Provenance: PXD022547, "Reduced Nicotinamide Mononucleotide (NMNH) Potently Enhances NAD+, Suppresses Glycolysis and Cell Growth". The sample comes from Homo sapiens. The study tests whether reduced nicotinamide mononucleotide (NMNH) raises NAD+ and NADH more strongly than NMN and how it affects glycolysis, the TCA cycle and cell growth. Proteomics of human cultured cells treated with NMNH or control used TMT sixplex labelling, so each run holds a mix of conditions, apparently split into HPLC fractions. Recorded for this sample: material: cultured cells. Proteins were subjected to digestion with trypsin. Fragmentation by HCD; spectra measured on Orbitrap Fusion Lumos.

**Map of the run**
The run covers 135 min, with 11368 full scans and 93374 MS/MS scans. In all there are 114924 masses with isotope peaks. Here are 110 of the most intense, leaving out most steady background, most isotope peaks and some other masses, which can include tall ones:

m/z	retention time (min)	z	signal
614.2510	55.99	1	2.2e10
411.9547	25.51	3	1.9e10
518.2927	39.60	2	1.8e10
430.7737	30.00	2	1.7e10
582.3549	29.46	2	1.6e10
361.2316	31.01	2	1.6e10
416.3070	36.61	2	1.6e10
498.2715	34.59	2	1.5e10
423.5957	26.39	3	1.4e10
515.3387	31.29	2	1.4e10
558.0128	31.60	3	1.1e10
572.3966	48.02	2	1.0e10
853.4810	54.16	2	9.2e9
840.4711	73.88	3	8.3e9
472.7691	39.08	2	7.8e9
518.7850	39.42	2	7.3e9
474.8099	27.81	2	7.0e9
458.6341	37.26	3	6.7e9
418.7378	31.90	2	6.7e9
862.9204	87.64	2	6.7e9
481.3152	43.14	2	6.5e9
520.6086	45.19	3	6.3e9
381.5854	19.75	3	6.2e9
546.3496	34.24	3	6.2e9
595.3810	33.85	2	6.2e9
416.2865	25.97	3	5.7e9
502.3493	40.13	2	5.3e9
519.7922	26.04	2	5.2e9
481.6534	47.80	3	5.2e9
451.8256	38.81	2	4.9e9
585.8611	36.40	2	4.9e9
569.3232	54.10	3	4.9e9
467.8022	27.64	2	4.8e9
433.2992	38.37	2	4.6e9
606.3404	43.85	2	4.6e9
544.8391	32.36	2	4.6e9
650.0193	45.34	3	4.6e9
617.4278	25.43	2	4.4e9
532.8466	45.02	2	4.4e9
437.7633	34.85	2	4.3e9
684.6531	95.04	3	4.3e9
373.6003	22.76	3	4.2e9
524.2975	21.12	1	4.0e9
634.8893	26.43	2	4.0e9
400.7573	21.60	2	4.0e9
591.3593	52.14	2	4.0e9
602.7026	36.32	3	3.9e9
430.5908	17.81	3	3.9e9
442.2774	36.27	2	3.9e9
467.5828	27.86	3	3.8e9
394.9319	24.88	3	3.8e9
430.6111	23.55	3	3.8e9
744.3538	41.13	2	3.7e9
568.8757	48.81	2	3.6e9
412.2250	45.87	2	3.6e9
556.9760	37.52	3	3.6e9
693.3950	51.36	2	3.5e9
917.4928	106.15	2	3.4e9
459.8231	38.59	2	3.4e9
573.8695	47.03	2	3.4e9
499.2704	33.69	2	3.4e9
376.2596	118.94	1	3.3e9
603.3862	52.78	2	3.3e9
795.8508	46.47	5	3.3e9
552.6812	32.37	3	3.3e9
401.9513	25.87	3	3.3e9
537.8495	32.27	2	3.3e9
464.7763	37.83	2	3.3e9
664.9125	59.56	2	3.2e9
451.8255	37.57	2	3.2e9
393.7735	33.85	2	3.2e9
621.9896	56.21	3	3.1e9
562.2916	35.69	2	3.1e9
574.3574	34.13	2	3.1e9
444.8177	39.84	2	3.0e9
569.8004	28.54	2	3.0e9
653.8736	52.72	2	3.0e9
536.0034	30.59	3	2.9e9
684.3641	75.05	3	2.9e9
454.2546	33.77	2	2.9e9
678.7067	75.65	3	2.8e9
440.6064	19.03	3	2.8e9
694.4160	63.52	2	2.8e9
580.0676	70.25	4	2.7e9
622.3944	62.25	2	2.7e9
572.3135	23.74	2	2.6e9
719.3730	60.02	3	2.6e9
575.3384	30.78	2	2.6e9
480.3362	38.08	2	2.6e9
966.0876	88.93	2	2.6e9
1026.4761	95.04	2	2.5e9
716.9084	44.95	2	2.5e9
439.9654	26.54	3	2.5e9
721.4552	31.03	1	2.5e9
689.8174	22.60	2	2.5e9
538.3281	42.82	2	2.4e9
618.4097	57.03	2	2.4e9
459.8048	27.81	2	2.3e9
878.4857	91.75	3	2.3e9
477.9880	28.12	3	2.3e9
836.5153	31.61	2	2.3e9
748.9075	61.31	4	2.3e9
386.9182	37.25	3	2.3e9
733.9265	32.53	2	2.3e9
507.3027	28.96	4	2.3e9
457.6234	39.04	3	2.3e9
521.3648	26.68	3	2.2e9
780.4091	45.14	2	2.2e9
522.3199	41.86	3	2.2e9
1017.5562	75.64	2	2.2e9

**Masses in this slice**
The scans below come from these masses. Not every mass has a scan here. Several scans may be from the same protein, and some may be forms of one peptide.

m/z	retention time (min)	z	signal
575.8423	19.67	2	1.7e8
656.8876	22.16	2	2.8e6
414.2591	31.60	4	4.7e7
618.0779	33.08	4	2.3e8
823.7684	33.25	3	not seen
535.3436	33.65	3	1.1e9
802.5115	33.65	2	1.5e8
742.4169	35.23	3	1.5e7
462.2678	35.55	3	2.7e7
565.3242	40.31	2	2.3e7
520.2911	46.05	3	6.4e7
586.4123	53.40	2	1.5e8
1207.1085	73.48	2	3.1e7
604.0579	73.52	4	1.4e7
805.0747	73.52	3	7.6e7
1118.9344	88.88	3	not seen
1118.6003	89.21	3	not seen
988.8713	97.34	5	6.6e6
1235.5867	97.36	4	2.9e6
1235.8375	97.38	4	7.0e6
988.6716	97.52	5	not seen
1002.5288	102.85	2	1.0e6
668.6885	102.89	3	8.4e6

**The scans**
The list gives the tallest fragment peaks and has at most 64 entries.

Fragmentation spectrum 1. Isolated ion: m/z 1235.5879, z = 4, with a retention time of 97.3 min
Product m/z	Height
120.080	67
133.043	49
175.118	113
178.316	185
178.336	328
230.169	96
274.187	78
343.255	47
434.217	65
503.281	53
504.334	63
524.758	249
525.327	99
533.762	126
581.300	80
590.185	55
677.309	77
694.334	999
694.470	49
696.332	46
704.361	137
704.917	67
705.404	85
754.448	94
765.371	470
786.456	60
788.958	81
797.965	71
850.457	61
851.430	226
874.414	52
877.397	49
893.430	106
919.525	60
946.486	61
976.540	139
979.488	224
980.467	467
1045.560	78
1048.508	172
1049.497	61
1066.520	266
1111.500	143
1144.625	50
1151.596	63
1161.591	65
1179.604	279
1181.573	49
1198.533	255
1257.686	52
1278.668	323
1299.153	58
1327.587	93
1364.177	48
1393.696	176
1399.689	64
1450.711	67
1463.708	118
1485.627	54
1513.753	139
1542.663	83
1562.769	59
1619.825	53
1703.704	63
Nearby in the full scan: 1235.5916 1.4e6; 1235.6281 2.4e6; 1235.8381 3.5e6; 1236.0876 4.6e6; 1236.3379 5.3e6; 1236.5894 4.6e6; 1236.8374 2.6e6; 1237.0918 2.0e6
Proposed peptides:
  [+229.1629]-LC[+57.0215]GSGFQSIVN[+0.9840]GC[+57.0215]QEIC[+57.0215]VK[+229.1629]EAEVVLC[+57.0215]GGTESMSQAPYC[+57.0215]VR, near certain
From: 3-ketoacyl-CoA thiolase, mitochondrial (ACAA2, P42765)
Fragment matches:
175.12: y1
274.19: y2
434.22: y3
694.33: y5
765.37: y6
893.43: y7
980.47: y8
1111.50: y9
1198.53: y10
1327.59: y11
1485.63: y13
1542.66: y14
343.26: b1
503.28: b2
704.36: b5
851.43: b6
979.49: b7
1066.52: b8
1179.60: b9
1278.67: b10
1393.70: b11
1450.71: b12
1299.15: b19^2
1463.71: b22^2
1562.77: b24^2
677.31: y5-17
1048.51: b8-18
1049.50: b8-17
1161.59: b9-18
120.08: Imm-F
133.04: Imm-C(cam)
230.17: cleaved tag

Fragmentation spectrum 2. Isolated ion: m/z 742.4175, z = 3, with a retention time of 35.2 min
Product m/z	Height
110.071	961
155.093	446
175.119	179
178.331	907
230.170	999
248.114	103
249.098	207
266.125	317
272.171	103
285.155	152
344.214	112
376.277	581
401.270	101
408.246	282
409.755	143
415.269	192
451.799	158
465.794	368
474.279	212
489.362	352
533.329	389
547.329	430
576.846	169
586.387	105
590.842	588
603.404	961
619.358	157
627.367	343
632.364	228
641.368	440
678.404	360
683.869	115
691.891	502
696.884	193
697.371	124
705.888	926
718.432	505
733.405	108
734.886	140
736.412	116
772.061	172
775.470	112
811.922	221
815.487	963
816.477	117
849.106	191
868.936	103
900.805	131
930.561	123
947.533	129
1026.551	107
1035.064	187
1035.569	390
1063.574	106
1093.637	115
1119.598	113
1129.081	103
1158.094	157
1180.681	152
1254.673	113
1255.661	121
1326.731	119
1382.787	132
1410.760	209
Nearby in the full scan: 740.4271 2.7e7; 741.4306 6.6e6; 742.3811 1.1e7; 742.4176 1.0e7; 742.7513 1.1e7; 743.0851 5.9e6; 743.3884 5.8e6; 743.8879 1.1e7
Proposed peptides:
  [+229.1629]-NK[+229.1629]QTYSTEPN[+0.9840]NLK[+229.1629], near certain
From: Large ribosomal subunit protein eL28 (RPL28, P46779)
Fragment matches:
376.28: y1
489.36: y2
603.40: y3
718.43: y4
815.49: y5
408.25: y5^2
344.21: b1
415.27: b3^2
465.79: b4^2
1093.64: b5
547.33: b5^2
1180.68: b6
590.84: b6^2
641.37: b7^2
1410.76: b8
705.89: b8^2
811.92: b10^2
632.36: b7-18^2
696.88: b8-18^2
697.37: b8-17^2
736.41: precursor-18^3
230.17: cleaved tag

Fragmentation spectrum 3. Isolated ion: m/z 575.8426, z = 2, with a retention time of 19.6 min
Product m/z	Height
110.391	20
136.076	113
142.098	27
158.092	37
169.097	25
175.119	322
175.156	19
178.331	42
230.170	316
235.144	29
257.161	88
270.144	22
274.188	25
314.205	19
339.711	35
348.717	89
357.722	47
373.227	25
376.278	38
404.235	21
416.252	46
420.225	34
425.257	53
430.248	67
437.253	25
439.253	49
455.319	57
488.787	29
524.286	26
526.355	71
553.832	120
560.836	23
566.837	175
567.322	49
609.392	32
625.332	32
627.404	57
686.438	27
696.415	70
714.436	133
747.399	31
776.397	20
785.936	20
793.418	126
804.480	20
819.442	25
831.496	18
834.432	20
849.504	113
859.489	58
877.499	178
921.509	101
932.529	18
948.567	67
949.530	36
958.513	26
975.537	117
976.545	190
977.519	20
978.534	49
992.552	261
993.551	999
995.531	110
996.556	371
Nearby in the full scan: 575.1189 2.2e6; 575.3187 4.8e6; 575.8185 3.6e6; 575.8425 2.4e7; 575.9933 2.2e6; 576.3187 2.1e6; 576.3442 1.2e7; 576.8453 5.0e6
Proposed peptides:
  [+229.1629]-KPATSYVR, likely
  K[+229.1629]PATSYVR, long shot
From: Large ribosomal subunit protein eL28 (RPL28, P46779)
Fragment matches (top candidate):
175.12: y1
274.19: y2
437.25: y3
524.29: y4
625.33: y5
793.42: y7
455.32: b2
526.36: b3
627.40: b4
314.21: b4^2
714.44: b5
357.72: b5^2
877.50: b6
439.25: b6^2
488.79: b7^2
158.09: y1-17
257.16: y2-17
420.23: y3-17
776.40: y7-17
609.39: b4-18
348.72: b5-18^2
859.49: b6-18
430.25: b6-18^2
686.44: a5
849.50: a6
566.84: precursor-18^2
270.14: int. PAT
136.08: Imm-Y
230.17: cleaved tag

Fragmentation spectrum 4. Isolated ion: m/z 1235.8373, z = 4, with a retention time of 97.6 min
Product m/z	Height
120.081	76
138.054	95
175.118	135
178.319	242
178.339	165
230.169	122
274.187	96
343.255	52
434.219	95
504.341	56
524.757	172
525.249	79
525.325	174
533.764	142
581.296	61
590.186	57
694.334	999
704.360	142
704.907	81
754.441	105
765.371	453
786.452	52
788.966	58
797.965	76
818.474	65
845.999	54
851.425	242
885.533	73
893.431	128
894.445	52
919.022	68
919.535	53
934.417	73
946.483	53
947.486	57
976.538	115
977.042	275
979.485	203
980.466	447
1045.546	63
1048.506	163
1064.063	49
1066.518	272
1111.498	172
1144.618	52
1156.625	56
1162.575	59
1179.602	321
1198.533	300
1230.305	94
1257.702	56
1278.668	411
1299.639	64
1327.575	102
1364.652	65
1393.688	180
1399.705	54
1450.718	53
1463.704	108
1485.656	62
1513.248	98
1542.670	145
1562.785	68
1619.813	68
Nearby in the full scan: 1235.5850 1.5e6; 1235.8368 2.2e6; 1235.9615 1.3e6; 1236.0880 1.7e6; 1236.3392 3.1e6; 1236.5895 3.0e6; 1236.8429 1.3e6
Proposed peptides:
  [+229.1629]-LC[+57.0215]GSGFQSIVN[+0.9840]GC[+57.0215]QEIC[+57.0215]VK[+229.1629]EAEVVLC[+57.0215]GGTESMSQAPYC[+57.0215]VR via the M+1 peak, very likely
From: 3-ketoacyl-CoA thiolase, mitochondrial (ACAA2, P42765)
Fragment matches:
175.12: y1
274.19: y2
434.22: y3
694.33: y5
765.37: y6
893.43: y7
980.47: y8
1111.50: y9
1198.53: y10
1327.58: y11
1485.66: y13
1542.67: y14
343.26: b1
704.36: b5
851.43: b6
979.49: b7
1066.52: b8
1179.60: b9
1278.67: b10
1393.69: b11
1450.72: b12
1463.70: b22^2
1513.25: b23^2
1562.79: b24^2
1048.51: b8-18
1162.58: b9-17
120.08: Imm-F
230.17: cleaved tag

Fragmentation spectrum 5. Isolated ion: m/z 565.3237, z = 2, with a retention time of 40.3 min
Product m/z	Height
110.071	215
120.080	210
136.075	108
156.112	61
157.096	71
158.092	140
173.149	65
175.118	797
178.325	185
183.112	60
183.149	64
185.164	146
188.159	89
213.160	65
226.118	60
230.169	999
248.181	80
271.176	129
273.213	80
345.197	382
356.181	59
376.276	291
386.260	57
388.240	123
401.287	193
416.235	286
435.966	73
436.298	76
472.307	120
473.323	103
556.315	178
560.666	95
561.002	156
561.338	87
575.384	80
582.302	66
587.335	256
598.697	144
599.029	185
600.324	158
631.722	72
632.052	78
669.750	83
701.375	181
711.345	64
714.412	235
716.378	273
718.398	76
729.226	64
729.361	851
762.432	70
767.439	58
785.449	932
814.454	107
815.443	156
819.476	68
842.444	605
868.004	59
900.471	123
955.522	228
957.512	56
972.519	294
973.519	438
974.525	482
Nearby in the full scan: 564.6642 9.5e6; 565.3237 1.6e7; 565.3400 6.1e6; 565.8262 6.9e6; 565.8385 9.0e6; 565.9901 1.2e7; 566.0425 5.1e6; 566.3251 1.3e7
Proposed peptides:
  [+229.1629]-DAPSELLR, near certain
From: DnaJ homolog subfamily C member 12 (DNAJC12, Q9UKB3)
Fragment matches:
175.12: y1
401.29: y3
714.41: y6
785.45: y7
345.20: b1
416.24: b2
600.32: b4
729.36: b5
842.44: b6
955.52: b7
158.09: y1-17
271.18: y2-17
767.44: y7-18
582.30: b4-18
711.35: b5-18
388.24: a2
814.45: a6
556.32: precursor-18^2
230.17: cleaved tag

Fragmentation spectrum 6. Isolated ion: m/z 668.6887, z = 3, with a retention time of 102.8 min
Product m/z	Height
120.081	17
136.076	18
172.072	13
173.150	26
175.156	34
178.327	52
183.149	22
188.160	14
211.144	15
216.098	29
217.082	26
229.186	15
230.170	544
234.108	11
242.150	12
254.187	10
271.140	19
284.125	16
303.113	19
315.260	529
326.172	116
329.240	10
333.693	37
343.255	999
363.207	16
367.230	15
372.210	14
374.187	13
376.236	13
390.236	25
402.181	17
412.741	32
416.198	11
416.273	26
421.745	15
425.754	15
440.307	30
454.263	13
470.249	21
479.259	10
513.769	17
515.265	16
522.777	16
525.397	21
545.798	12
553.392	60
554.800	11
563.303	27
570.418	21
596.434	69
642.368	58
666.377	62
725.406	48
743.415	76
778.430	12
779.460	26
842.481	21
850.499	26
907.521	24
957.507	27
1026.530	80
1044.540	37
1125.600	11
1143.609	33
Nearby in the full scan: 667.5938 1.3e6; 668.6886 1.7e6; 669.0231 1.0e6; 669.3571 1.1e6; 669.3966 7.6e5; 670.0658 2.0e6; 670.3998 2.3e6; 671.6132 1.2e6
Proposed peptides:
  [+229.1629]-VSPETVDSVIMGNVLQS, very likely
From: 3-ketoacyl-CoA thiolase, mitochondrial (ACAA2, P42765)
Fragment matches:
234.11: y2
329.24: b1
416.27: b2
642.37: b4
743.42: b5
842.48: b6
957.51: b7
1044.54: b8
1143.61: b9
216.10: y2-18
217.08: y2-17
725.41: b5-18
1026.53: b8-18
1125.60: b9-18
230.17: cleaved tag

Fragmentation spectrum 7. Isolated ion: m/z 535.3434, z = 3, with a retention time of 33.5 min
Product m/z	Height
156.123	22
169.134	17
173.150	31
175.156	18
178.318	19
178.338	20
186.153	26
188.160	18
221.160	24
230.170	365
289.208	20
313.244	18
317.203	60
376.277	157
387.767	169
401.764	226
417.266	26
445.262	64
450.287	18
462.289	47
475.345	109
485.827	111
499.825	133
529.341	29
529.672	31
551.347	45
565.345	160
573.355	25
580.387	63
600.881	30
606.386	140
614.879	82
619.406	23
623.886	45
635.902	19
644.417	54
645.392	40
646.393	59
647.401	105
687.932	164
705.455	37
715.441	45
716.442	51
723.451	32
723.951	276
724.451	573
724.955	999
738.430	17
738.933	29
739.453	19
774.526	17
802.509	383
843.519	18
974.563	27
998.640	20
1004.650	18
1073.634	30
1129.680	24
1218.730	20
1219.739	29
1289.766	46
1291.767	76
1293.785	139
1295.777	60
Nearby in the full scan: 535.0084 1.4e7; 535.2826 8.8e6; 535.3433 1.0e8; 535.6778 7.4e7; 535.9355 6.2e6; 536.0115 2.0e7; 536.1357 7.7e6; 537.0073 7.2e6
Proposed peptides:
  [+229.1629]-SQK[+229.1629]PVMVK[+229.1629], near certain
From: Large ribosomal subunit protein eL28 (RPL28, P46779)
Fragment matches:
376.28: y1
475.35: y2
606.39: y3
705.46: y4
580.39: y6^2
644.42: y7^2
317.20: b1
445.26: b2
401.76: b3^2
450.29: b4^2
998.64: b5
499.83: b5^2
1129.68: b6
565.35: b6^2
614.88: b7^2
635.90: y7-17^2
289.21: a1
417.27: a2
774.53: a3
529.34: precursor-18^3
529.67: precursor-17^3
802.51: precursor^2
230.17: cleaved tag

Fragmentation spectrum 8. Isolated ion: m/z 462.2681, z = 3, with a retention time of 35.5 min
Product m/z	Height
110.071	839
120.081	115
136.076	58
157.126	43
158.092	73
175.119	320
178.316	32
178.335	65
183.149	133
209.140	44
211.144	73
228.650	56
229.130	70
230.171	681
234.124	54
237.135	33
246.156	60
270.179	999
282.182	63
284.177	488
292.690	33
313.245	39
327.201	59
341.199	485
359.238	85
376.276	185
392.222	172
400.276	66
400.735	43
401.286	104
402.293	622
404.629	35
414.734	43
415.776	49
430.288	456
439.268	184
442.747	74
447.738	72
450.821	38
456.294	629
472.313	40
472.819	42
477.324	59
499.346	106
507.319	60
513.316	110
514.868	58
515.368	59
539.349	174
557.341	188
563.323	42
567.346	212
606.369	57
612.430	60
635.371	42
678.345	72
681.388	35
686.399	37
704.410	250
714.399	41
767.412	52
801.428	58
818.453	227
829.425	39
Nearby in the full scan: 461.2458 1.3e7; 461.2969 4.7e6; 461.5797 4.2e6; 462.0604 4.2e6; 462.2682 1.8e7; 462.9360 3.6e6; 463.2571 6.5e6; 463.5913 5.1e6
Proposed peptides:
  [+229.1629]-K[+72.0211]HNFTPLAR, likely
From: 3-ketoacyl-CoA thiolase, mitochondrial (ACAA2, P42765), if the peptide is right
Fragment matches:
175.12: y1
246.16: y2
359.24: y3
456.29: y4
228.65: y4^2
557.34: y5
704.41: y6
818.45: y7
430.29: b1
567.35: b2
284.18: b2^2
681.39: b3
341.20: b3^2
414.73: b4^2
158.09: y1-17
229.13: y2-17
439.27: y4-17
686.40: y6-18
801.43: y7-17
402.29: a1
539.35: a2
183.15: int. PL-28
211.14: int. PL
282.18: int. PLA
110.07: Imm-H
120.08: Imm-F
230.17: cleaved tag

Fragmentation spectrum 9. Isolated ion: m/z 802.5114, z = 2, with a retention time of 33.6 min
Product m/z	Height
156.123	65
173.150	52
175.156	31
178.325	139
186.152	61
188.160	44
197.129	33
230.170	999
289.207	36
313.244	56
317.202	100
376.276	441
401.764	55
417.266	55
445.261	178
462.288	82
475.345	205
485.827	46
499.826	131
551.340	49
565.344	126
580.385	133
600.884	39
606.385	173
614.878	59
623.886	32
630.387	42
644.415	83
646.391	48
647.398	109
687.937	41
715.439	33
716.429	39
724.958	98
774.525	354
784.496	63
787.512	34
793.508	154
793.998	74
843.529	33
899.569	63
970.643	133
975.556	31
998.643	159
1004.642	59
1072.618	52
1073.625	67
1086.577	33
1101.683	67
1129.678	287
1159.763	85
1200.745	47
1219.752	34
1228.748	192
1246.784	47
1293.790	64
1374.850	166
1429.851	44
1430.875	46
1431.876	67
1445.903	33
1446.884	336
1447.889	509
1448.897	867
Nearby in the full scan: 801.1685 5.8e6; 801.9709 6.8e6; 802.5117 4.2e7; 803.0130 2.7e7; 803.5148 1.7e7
Same neutral mass as scan 7, at another charge and at about the same time. Recurring here: scan 7's b6, b6^2, b7^2, y1, y2, y3, y6^2 and y7^2.
Proposed peptides:
  [+229.1629]-SQK[+229.1629]PVMVK[+229.1629], very likely
From: Large ribosomal subunit protein eL28 (RPL28, P46779)
Fragment matches:
376.28: y1
475.35: y2
606.39: y3
1159.76: y6
580.39: y6^2
644.42: y7^2
317.20: b1
445.26: b2
899.57: b4
998.64: b5
499.83: b5^2
1129.68: b6
565.34: b6^2
1228.75: b7
614.88: b7^2
289.21: a1
417.27: a2
774.53: a3
970.64: a5
1101.68: a6
793.51: precursor-18^2
794.00: precursor-17^2
230.17: cleaved tag

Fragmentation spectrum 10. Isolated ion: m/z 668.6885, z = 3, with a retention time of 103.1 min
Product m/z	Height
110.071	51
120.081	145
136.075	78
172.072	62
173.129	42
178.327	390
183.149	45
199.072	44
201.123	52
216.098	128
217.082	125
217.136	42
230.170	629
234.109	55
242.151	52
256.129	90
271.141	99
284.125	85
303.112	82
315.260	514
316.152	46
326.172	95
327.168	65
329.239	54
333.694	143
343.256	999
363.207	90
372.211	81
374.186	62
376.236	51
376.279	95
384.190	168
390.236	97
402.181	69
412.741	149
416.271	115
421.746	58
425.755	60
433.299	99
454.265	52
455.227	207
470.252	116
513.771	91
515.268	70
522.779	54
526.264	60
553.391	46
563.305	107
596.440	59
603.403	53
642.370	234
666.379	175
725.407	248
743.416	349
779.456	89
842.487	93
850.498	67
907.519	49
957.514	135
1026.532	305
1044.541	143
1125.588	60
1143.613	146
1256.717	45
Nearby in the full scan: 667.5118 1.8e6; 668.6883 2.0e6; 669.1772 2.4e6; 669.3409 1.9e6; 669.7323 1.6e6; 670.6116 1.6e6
The same precursor as scan 6 and at about the same time. Recurring here: that scan's b2, b4, b5, b6, b7, b8, b9 and y2.
Proposed peptides:
  [+229.1629]-VSPETVDSVIMGNVLQS, near certain
From: 3-ketoacyl-CoA thiolase, mitochondrial (ACAA2, P42765)
Fragment matches:
234.11: y2
329.24: b1
416.27: b2
642.37: b4
743.42: b5
842.49: b6
957.51: b7
1044.54: b8
1143.61: b9
1256.72: b10
216.10: y2-18
217.08: y2-17
725.41: b5-18
1026.53: b8-18
1125.59: b9-18
271.14: int. GNV
303.11: int. MGN
316.15: int. TVD
402.18: int. MGNV
230.17: cleaved tag

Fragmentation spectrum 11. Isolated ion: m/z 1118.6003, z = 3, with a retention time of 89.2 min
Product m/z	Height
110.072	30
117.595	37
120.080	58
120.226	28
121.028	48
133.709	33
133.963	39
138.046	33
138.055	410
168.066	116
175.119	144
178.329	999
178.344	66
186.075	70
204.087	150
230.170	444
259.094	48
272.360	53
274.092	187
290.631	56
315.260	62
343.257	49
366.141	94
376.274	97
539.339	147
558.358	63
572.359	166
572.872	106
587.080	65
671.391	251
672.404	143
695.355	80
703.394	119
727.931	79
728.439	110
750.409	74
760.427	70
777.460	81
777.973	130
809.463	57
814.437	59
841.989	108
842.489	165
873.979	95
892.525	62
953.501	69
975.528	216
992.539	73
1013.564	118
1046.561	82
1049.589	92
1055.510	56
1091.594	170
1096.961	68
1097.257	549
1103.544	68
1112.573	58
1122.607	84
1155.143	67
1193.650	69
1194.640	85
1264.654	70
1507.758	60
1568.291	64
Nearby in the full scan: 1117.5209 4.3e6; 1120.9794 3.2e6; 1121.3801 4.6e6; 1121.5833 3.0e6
Proposed peptides:
  [+229.1629]-AGLSLK[+229.1629]DM[+15.9949]DLVEVNEAFAPQYLAVER via the M+1 peak, very likely
From: 3-ketoacyl-CoA thiolase, mitochondrial (ACAA2, P42765)
Fragment matches:
175.12: y1
750.41: y6
975.53: y8
1046.56: y9
1193.65: y10
1264.65: y11
1507.76: y13
572.36: b7^2
703.39: b9^2
809.46: b11^2
873.98: b12^2
1112.57: precursor-17^3
120.08: Imm-F
230.17: cleaved tag

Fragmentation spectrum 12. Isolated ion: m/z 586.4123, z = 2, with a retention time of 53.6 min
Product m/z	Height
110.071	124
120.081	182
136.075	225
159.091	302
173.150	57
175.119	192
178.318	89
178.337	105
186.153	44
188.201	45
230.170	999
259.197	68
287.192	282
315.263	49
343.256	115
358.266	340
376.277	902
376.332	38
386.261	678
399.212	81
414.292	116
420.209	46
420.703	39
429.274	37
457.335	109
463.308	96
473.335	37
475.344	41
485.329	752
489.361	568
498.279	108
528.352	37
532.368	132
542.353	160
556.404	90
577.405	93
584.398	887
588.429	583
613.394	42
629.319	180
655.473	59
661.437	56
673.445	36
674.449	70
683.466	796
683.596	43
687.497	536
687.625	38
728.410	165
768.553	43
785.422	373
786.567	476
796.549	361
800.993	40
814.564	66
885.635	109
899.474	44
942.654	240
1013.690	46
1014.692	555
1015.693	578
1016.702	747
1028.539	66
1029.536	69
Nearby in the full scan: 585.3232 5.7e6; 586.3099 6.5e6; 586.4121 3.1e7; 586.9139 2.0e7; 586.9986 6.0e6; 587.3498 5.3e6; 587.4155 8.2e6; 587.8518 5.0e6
Proposed peptides:
  [+229.1629]-GVVVVIK[+229.1629], near certain
From: Large ribosomal subunit protein eL28 (RPL28, P46779)
Fragment matches:
376.28: y1
489.36: y2
588.43: y3
687.50: y4
786.57: y5
885.64: y6
287.19: b1
386.26: b2
485.33: b3
584.40: b4
683.47: b5
796.55: b6
259.20: a1
358.27: a2
457.34: a3
556.40: a4
655.47: a5
768.55: a6
577.41: precursor-18^2
230.17: cleaved tag

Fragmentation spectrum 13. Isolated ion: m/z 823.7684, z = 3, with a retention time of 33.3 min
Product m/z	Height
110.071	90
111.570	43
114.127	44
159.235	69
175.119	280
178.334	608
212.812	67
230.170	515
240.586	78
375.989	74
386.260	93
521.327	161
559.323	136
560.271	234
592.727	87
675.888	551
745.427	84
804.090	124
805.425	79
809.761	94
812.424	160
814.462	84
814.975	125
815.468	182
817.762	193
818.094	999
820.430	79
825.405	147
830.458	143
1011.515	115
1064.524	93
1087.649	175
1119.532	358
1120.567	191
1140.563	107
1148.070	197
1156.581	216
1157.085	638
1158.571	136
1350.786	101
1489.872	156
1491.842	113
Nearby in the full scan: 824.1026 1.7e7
Proposed peptides:
  [+229.1629]-ISREEC[+57.0215]DK[+229.1629]YALQSQQR, toss-up
From: 3-ketoacyl-CoA thiolase, mitochondrial (ACAA2, P42765), if the peptide is right
Fragment matches:
175.12: y1
830.46: y7
1350.79: y9
675.89: y9^2
1119.53: b7
560.27: b7^2
820.43: b9^2
1011.52: b13-17^2
817.76: precursor-18^3
818.09: precursor-17^3
230.17: cleaved tag

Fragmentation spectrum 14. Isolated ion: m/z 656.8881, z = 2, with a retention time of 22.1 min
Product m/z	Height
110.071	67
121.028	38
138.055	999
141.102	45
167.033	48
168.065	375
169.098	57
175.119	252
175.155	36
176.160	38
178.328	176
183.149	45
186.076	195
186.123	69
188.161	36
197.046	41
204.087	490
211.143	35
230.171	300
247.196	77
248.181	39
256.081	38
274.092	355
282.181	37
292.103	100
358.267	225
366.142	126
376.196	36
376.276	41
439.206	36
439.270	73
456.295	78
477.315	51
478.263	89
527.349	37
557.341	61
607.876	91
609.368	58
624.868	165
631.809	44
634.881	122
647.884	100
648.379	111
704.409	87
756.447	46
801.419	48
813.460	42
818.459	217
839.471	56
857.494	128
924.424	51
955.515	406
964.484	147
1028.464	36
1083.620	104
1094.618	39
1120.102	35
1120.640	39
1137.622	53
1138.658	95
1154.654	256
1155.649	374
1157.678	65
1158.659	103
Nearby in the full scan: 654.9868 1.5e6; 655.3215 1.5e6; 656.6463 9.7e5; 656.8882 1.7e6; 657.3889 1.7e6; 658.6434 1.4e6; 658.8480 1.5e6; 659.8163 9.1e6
Proposed peptides:
  [+229.1629]-KHNFTPLAR, likely
  K[+229.1629]HNFTPLAR, long shot
From: 3-ketoacyl-CoA thiolase, mitochondrial (ACAA2, P42765)
Fragment matches (top candidate):
175.12: y1
456.30: y4
557.34: y5
704.41: y6
818.46: y7
955.52: y8
478.26: y8^2
358.27: b1
609.37: b3
756.45: b4
857.49: b5
1138.66: b8
439.27: y4-17
801.42: y7-17
477.32: b2-18
839.47: b5-18
1120.64: b8-18
647.88: precursor-18^2
648.38: precursor-17^2
282.18: int. PLA
110.07: Imm-H
230.17: cleaved tag

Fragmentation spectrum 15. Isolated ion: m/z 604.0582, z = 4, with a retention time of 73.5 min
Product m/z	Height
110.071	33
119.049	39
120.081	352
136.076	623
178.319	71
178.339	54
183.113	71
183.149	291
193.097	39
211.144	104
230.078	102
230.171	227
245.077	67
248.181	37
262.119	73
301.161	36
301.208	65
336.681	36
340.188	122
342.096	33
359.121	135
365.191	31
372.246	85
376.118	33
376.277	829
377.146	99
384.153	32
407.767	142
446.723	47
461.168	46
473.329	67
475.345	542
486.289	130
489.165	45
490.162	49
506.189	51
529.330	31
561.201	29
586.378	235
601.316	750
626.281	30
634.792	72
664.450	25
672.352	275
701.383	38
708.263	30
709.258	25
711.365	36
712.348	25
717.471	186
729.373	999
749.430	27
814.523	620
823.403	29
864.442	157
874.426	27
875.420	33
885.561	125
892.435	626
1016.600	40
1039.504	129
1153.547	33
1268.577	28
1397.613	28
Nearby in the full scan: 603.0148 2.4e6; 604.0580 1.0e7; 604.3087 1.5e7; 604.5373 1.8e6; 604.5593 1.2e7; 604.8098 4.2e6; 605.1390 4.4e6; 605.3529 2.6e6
Proposed peptides:
  [+229.1629]-AANDAGYFNDEMAPIEVK[+229.1629], near certain
From: 3-ketoacyl-CoA thiolase, mitochondrial (ACAA2, P42765)
Fragment matches:
376.28: y1
475.35: y2
717.47: y4
814.52: y5
407.77: y5^2
885.56: y6
1016.60: y7
301.21: b1
372.25: b2
486.29: b3
601.32: b4
672.35: b5
729.37: b6
892.44: b7
1039.50: b8
1153.55: b9
1268.58: b10
1397.61: b11
586.38: y3-18
711.37: b6-18
712.35: b6-17
874.43: b7-18
701.38: a6
864.44: a7
183.15: int. PI-28
211.14: int. PI
230.08: int. ND
245.08: int. DE
262.12: int. FN
340.19: int. PIE
359.12: int. NDE
376.12: int. DEM
377.15: int. FND
490.16: int. NDEM
506.19: int. FNDE
120.08: Imm-F
136.08: Imm-Y
230.17: cleaved tag

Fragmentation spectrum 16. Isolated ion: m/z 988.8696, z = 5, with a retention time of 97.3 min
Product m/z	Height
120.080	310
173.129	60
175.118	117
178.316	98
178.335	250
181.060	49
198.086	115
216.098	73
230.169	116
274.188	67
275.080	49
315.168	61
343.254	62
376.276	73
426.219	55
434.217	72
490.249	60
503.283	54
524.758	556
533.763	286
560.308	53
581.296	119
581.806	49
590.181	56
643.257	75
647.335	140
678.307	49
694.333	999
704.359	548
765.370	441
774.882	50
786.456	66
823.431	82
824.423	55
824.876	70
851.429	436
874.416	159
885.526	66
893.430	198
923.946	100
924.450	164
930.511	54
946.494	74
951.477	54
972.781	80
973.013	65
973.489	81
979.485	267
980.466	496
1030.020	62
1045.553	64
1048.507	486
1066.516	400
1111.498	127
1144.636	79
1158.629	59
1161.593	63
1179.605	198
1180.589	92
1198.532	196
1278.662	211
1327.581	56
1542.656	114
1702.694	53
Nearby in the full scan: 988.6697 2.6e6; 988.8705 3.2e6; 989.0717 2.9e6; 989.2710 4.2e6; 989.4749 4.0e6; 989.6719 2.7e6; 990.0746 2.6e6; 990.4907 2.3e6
Proposed peptides:
  [+229.1629]-LC[+57.0215]GSGFQSIVN[+0.9840]GC[+57.0215]QEIC[+57.0215]VK[+229.1629]EAEVVLC[+57.0215]GGTESMSQAPYC[+57.0215]VR via the M+1 peak, likely
  [+229.1629]-LC[+57.0215]GSGFQSIVNGC[+57.0215]Q[+0.9840]EIC[+57.0215]VK[+229.1629]EAEVVLC[+57.0215]GGTESMSQAPYC[+57.0215]VR via the M+1 peak, long shot
From: 3-ketoacyl-CoA thiolase, mitochondrial (ACAA2, P42765)
Fragment matches (top candidate):
175.12: y1
274.19: y2
434.22: y3
694.33: y5
765.37: y6
893.43: y7
980.47: y8
1111.50: y9
1198.53: y10
1327.58: y11
1542.66: y14
1702.69: y15
343.25: b1
503.28: b2
560.31: b3
647.34: b4
704.36: b5
851.43: b6
979.49: b7
1066.52: b8
1179.61: b9
1278.66: b10
1048.51: b8-18
1161.59: b9-18
823.43: a6
198.09: int. QS-18
216.10: int. QS
275.08: int. C[+57.0215]GG
120.08: Imm-F
230.17: cleaved tag

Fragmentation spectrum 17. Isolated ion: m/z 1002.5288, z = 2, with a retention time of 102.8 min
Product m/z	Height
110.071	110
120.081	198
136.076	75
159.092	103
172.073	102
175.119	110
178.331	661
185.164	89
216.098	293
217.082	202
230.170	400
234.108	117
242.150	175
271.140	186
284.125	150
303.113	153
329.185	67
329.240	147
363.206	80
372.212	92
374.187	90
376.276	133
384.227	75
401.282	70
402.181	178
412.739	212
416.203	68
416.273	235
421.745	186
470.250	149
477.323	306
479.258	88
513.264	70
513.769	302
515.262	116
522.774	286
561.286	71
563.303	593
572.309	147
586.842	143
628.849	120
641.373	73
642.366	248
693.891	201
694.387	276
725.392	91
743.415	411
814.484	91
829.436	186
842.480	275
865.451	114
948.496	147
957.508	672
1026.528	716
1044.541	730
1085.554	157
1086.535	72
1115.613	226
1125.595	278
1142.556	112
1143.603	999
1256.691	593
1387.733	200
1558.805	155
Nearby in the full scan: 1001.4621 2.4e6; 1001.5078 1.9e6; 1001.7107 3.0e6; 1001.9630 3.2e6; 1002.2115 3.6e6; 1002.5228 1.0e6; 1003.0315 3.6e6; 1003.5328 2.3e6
The same neutral mass as scan 10, at another charge and at about the same time. The peaks in common include that scan's b4, b5, b6, b7, b8, b9, b10 and y2.
Proposed peptides:
  [+229.1629]-VSPETVDSVIMGNVLQS, near certain
From: 3-ketoacyl-CoA thiolase, mitochondrial (ACAA2, P42765)
Fragment matches:
234.11: y2
329.24: b1
416.27: b2
642.37: b4
743.42: b5
842.48: b6
957.51: b7
1044.54: b8
1143.60: b9
1256.69: b10
1387.73: b11
1558.81: b13
216.10: y2-18
217.08: y2-17
329.19: y3-18
1026.53: b8-18
1125.60: b9-18
814.48: a6
1115.61: a9
172.07: int. GN
242.15: int. LQ
271.14: int. GNV
303.11: int. MGN
384.23: int. GNVL
402.18: int. MGNV
230.17: cleaved tag

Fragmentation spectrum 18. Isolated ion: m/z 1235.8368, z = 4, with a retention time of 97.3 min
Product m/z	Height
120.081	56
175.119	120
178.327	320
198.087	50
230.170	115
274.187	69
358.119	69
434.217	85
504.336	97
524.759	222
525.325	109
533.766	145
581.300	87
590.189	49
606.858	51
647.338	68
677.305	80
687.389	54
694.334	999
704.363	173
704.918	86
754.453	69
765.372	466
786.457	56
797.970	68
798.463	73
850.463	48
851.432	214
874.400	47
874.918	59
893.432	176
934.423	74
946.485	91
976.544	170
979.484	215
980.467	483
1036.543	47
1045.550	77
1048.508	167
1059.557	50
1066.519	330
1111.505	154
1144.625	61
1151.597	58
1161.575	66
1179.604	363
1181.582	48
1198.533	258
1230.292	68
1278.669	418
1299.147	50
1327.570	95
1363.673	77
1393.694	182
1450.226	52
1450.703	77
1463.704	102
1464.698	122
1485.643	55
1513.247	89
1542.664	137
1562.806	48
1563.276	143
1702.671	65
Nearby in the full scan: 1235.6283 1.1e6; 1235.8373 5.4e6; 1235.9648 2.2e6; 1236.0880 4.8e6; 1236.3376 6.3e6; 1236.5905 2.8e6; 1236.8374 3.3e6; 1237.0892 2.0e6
Proposed peptides:
  [+229.1629]-LC[+57.0215]GSGFQSIVN[+0.9840]GC[+57.0215]QEIC[+57.0215]VK[+229.1629]EAEVVLC[+57.0215]GGTESMSQAPYC[+57.0215]VR via the M+1 peak, very likely
From: 3-ketoacyl-CoA thiolase, mitochondrial (ACAA2, P42765)
Fragment matches:
175.12: y1
274.19: y2
434.22: y3
694.33: y5
765.37: y6
893.43: y7
980.47: y8
1111.51: y9
1198.53: y10
1327.57: y11
1485.64: y13
1542.66: y14
647.34: b4
704.36: b5
851.43: b6
979.48: b7
1066.52: b8
1179.60: b9
1278.67: b10
1393.69: b11
1450.70: b12
1299.15: b19^2
1363.67: b20^2
1463.70: b22^2
1513.25: b23^2
677.31: y5-17
1048.51: b8-18
687.39: int. K[+229.1629]EAE
120.08: Imm-F
230.17: cleaved tag

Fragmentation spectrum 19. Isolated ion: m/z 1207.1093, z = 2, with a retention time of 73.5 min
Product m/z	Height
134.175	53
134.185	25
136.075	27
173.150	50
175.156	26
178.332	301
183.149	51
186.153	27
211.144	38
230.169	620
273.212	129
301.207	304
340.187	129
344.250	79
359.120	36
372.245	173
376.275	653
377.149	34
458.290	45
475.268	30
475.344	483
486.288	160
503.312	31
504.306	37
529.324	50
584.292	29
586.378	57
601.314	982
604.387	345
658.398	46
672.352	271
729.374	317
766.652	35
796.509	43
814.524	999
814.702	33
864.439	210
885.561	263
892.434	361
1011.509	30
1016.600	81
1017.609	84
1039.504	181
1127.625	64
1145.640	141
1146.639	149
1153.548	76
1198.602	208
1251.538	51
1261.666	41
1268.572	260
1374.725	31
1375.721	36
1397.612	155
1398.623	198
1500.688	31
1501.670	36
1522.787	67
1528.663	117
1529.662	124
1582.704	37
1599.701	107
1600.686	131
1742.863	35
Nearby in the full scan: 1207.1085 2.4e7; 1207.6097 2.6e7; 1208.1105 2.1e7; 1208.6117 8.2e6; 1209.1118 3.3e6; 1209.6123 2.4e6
The same neutral mass as scan 15, at another charge and at about the same time. Recurring here: that scan's b9, b10, b11, y1, y2, y5, y6 and y7.
Proposed peptides:
  [+229.1629]-AANDAGYFNDEMAPIEVK[+229.1629], near certain
From: 3-ketoacyl-CoA thiolase, mitochondrial (ACAA2, P42765)
Fragment matches:
376.28: y1
475.34: y2
604.39: y3
814.52: y5
885.56: y6
1016.60: y7
1145.64: y8
1374.73: y10
301.21: b1
372.25: b2
486.29: b3
601.31: b4
672.35: b5
729.37: b6
892.43: b7
1039.50: b8
1153.55: b9
1268.57: b10
1397.61: b11
1528.66: b12
1599.70: b13
586.38: y3-18
796.51: y5-18
1127.63: y8-18
584.29: b4-17
1251.54: b10-17
273.21: a1
344.25: a2
458.29: a3
864.44: a7
1011.51: a8
1198.60: precursor-17^2
183.15: int. PI-28
211.14: int. PI
340.19: int. PIE
359.12: int. NDE
136.08: Imm-Y
230.17: cleaved tag
1017.61: y7 M+1
1146.64: y8 M+1
1375.72: y10 M+1
1398.62: b11 M+1
1529.66: b12 M+1

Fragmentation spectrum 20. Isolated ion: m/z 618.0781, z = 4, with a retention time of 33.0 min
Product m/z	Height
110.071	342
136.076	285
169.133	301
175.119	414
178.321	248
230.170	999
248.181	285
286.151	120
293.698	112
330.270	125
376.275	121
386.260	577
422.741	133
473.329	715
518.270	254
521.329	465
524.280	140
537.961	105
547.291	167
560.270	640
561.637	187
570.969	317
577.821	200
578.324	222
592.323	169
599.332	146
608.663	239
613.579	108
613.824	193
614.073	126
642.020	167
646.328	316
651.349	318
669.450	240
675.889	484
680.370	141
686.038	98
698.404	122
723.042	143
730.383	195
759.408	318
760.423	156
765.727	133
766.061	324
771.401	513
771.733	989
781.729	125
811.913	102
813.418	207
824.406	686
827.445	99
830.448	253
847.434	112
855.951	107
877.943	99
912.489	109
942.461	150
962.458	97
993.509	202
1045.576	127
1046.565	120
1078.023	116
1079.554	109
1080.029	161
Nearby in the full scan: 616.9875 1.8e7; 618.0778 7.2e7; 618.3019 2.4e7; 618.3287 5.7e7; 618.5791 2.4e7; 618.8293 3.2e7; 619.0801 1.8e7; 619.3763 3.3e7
Proposed peptides:
  [+229.1629]-ISREEC[+57.0215]DK[+229.1629]YALQSQQR, near certain
From: 3-ketoacyl-CoA thiolase, mitochondrial (ACAA2, P42765)
Fragment matches:
175.12: y1
518.27: y4
646.33: y5
759.41: y6
830.45: y7
993.51: y8
675.89: y9^2
813.42: y11^2
877.94: y12^2
942.46: y13^2
293.70: b3^2
422.74: b5^2
560.27: b7^2
547.29: b9^3
855.95: b10^2
570.97: b10^3
912.49: b11^2
608.66: b11^3
651.35: b12^3
723.04: b14^3
765.73: b15^3
286.15: y2-17
698.40: b4-17
827.45: b5-17
730.38: b8-17^2
811.91: b9-17^2
847.43: b10-17^2
613.58: precursor-18^4
613.82: precursor-17^4
521.33: int. K[+229.1629]Y
136.08: Imm-Y
230.17: cleaved tag
614.07: precursor-17^4 M+1
766.06: b15^3 M+1

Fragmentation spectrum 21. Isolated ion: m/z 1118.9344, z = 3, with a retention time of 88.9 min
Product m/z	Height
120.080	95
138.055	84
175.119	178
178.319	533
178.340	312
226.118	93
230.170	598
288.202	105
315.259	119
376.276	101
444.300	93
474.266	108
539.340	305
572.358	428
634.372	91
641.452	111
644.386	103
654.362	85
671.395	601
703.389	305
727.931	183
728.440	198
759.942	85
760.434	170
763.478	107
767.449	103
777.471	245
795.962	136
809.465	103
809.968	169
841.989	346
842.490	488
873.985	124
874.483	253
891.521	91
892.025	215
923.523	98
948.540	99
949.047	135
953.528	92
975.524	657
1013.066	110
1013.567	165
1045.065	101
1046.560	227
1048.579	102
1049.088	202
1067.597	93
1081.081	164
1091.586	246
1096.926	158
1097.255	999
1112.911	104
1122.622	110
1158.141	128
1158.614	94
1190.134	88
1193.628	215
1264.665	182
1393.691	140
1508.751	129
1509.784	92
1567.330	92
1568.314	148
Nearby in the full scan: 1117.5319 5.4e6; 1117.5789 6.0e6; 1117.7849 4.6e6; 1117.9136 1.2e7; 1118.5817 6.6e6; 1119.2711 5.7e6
Proposed peptides:
  [+229.1629]-AGLSLK[+229.1629]DM[+15.9949]DLVEVNEAFAPQYLAVER via the M+2 peak, very likely
  [+229.1629]-AGLSLK[+229.1629]DM[+15.9949]DLVEVN[+0.9840]EAFAPQYLAVER via the M+1 peak, long shot
From: 3-ketoacyl-CoA thiolase, mitochondrial (ACAA2, P42765)
Fragment matches (top candidate):
175.12: y1
474.27: y4
975.52: y8
1046.56: y9
1193.63: y10
1264.67: y11
572.36: b7^2
703.39: b9^2
809.47: b11^2
873.99: b12^2
923.52: b13^2
1045.07: b15^2
1096.93: precursor-64^3
120.08: Imm-F
230.17: cleaved tag
809.97: b11^2 M+1
874.48: b12^2 M+1
1097.26: precursor-64^3 M+1

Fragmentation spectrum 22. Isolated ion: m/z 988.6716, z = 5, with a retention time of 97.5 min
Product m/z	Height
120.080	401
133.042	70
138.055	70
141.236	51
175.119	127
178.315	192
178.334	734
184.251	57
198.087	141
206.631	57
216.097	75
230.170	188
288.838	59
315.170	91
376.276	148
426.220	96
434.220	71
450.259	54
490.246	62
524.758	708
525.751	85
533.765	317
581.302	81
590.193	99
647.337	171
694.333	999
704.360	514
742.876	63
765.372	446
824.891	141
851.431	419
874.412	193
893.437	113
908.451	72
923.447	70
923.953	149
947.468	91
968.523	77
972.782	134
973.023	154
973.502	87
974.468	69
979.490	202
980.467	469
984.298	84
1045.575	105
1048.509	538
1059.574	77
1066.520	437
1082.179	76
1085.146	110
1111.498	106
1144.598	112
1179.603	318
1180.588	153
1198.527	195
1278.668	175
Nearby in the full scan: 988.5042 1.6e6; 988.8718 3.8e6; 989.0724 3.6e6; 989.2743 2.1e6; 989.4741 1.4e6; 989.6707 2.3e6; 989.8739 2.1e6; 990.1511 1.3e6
Same neutral mass as scan 1, at another charge and at about the same time. The peaks in common include that scan's y1, y3, y5, y6, y7, y8, y9 and y10.
Proposed peptides:
  [+229.1629]-LC[+57.0215]GSGFQSIVN[+0.9840]GC[+57.0215]QEIC[+57.0215]VK[+229.1629]EAEVVLC[+57.0215]GGTESMSQAPYC[+57.0215]VR, likely
  [+229.1629]-LC[+57.0215]GSGFQSIVNGC[+57.0215]Q[+0.9840]EIC[+57.0215]VK[+229.1629]EAEVVLC[+57.0215]GGTESMSQAPYC[+57.0215]VR, long shot
  [+229.1629]-LC[+57.0215]GSGFQSIVNGC[+57.0215]QEIC[+57.0215]VK[+229.1629]EAEVVLC[+57.0215]GGTESMSQAPYC[+57.0215]VR via the M+1 peak, long shot
From: 3-ketoacyl-CoA thiolase, mitochondrial (ACAA2, P42765)
Fragment matches (top candidate):
175.12: y1
434.22: y3
694.33: y5
765.37: y6
893.44: y7
980.47: y8
1111.50: y9
1198.53: y10
647.34: b4
704.36: b5
851.43: b6
979.49: b7
1066.52: b8
1179.60: b9
1278.67: b10
1048.51: b8-18
198.09: int. QS-18
216.10: int. QS
120.08: Imm-F
133.04: Imm-C(cam)
230.17: cleaved tag

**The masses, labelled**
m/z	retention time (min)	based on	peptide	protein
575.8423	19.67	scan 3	[+229.1629]-KPATSYVR (site uncertain)	RPL28
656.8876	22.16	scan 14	[+229.1629]-KHNFTPLAR (site uncertain)	ACAA2
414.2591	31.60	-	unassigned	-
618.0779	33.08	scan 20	[+229.1629]-ISREEC[+57.0215]DK[+229.1629]YALQSQQR	ACAA2
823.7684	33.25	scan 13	[+229.1629]-ISREEC[+57.0215]DK[+229.1629]YALQSQQR (uncertain)	ACAA2, if the peptide is right
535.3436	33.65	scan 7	[+229.1629]-SQK[+229.1629]PVMVK[+229.1629]	RPL28
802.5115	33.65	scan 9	[+229.1629]-SQK[+229.1629]PVMVK[+229.1629]	RPL28
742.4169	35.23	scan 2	[+229.1629]-NK[+229.1629]QTYSTEPN[+0.9840]NLK[+229.1629]	RPL28
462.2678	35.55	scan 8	[+229.1629]-K[+72.0211]HNFTPLAR (uncertain)	ACAA2, if the peptide is right
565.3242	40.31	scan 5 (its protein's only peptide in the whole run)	[+229.1629]-DAPSELLR	DNAJC12 (rests on one peptide)
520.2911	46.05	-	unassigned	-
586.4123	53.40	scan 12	[+229.1629]-GVVVVIK[+229.1629]	RPL28
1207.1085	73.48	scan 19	[+229.1629]-AANDAGYFNDEMAPIEVK[+229.1629]	ACAA2
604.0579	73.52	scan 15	[+229.1629]-AANDAGYFNDEMAPIEVK[+229.1629]	ACAA2
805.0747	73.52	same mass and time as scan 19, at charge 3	[+229.1629]-AANDAGYFNDEMAPIEVK[+229.1629]	ACAA2
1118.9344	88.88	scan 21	[+229.1629]-AGLSLK[+229.1629]DM[+15.9949]DLVEVNEAFAPQYLAVER via the M+2 peak	ACAA2
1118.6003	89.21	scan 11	[+229.1629]-AGLSLK[+229.1629]DM[+15.9949]DLVEVNEAFAPQYLAVER via the M+1 peak	ACAA2
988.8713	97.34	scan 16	[+229.1629]-LC[+57.0215]GSGFQSIVN[+0.9840]GC[+57.0215]QEIC[+57.0215]VK[+229.1629]EAEVVLC[+57.0215]GGTESMSQAPYC[+57.0215]VR via the M+1 peak (uncertain)	ACAA2
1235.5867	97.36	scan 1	[+229.1629]-LC[+57.0215]GSGFQSIVN[+0.9840]GC[+57.0215]QEIC[+57.0215]VK[+229.1629]EAEVVLC[+57.0215]GGTESMSQAPYC[+57.0215]VR	ACAA2
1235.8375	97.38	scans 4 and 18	[+229.1629]-LC[+57.0215]GSGFQSIVN[+0.9840]GC[+57.0215]QEIC[+57.0215]VK[+229.1629]EAEVVLC[+57.0215]GGTESMSQAPYC[+57.0215]VR via the M+1 peak	ACAA2
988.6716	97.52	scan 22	[+229.1629]-LC[+57.0215]GSGFQSIVN[+0.9840]GC[+57.0215]QEIC[+57.0215]VK[+229.1629]EAEVVLC[+57.0215]GGTESMSQAPYC[+57.0215]VR (uncertain)	ACAA2
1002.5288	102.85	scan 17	[+229.1629]-VSPETVDSVIMGNVLQS	ACAA2
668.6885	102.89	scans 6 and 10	[+229.1629]-VSPETVDSVIMGNVLQS	ACAA2

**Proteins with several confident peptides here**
- Scans 1, 4, 6, 10, 11, 14, 15, 16, 17, 18, 19, 20, 21 and 22: 6 peptides of 3-ketoacyl-CoA thiolase, mitochondrial (ACAA2, P42765). These scans cover residues 46-62, 91-130, 174-189, 192-209, 270-278 and 307-332 of its 397 residues. Scans 8 and 13 may belong here too.
- Scans 2, 3, 7, 9 and 12: 4 peptides of Large ribosomal subunit protein eL28 (RPL28, P46779). These scans cover residues 21-33, 59-65, 72-79 and 120-127 of its 137 residues.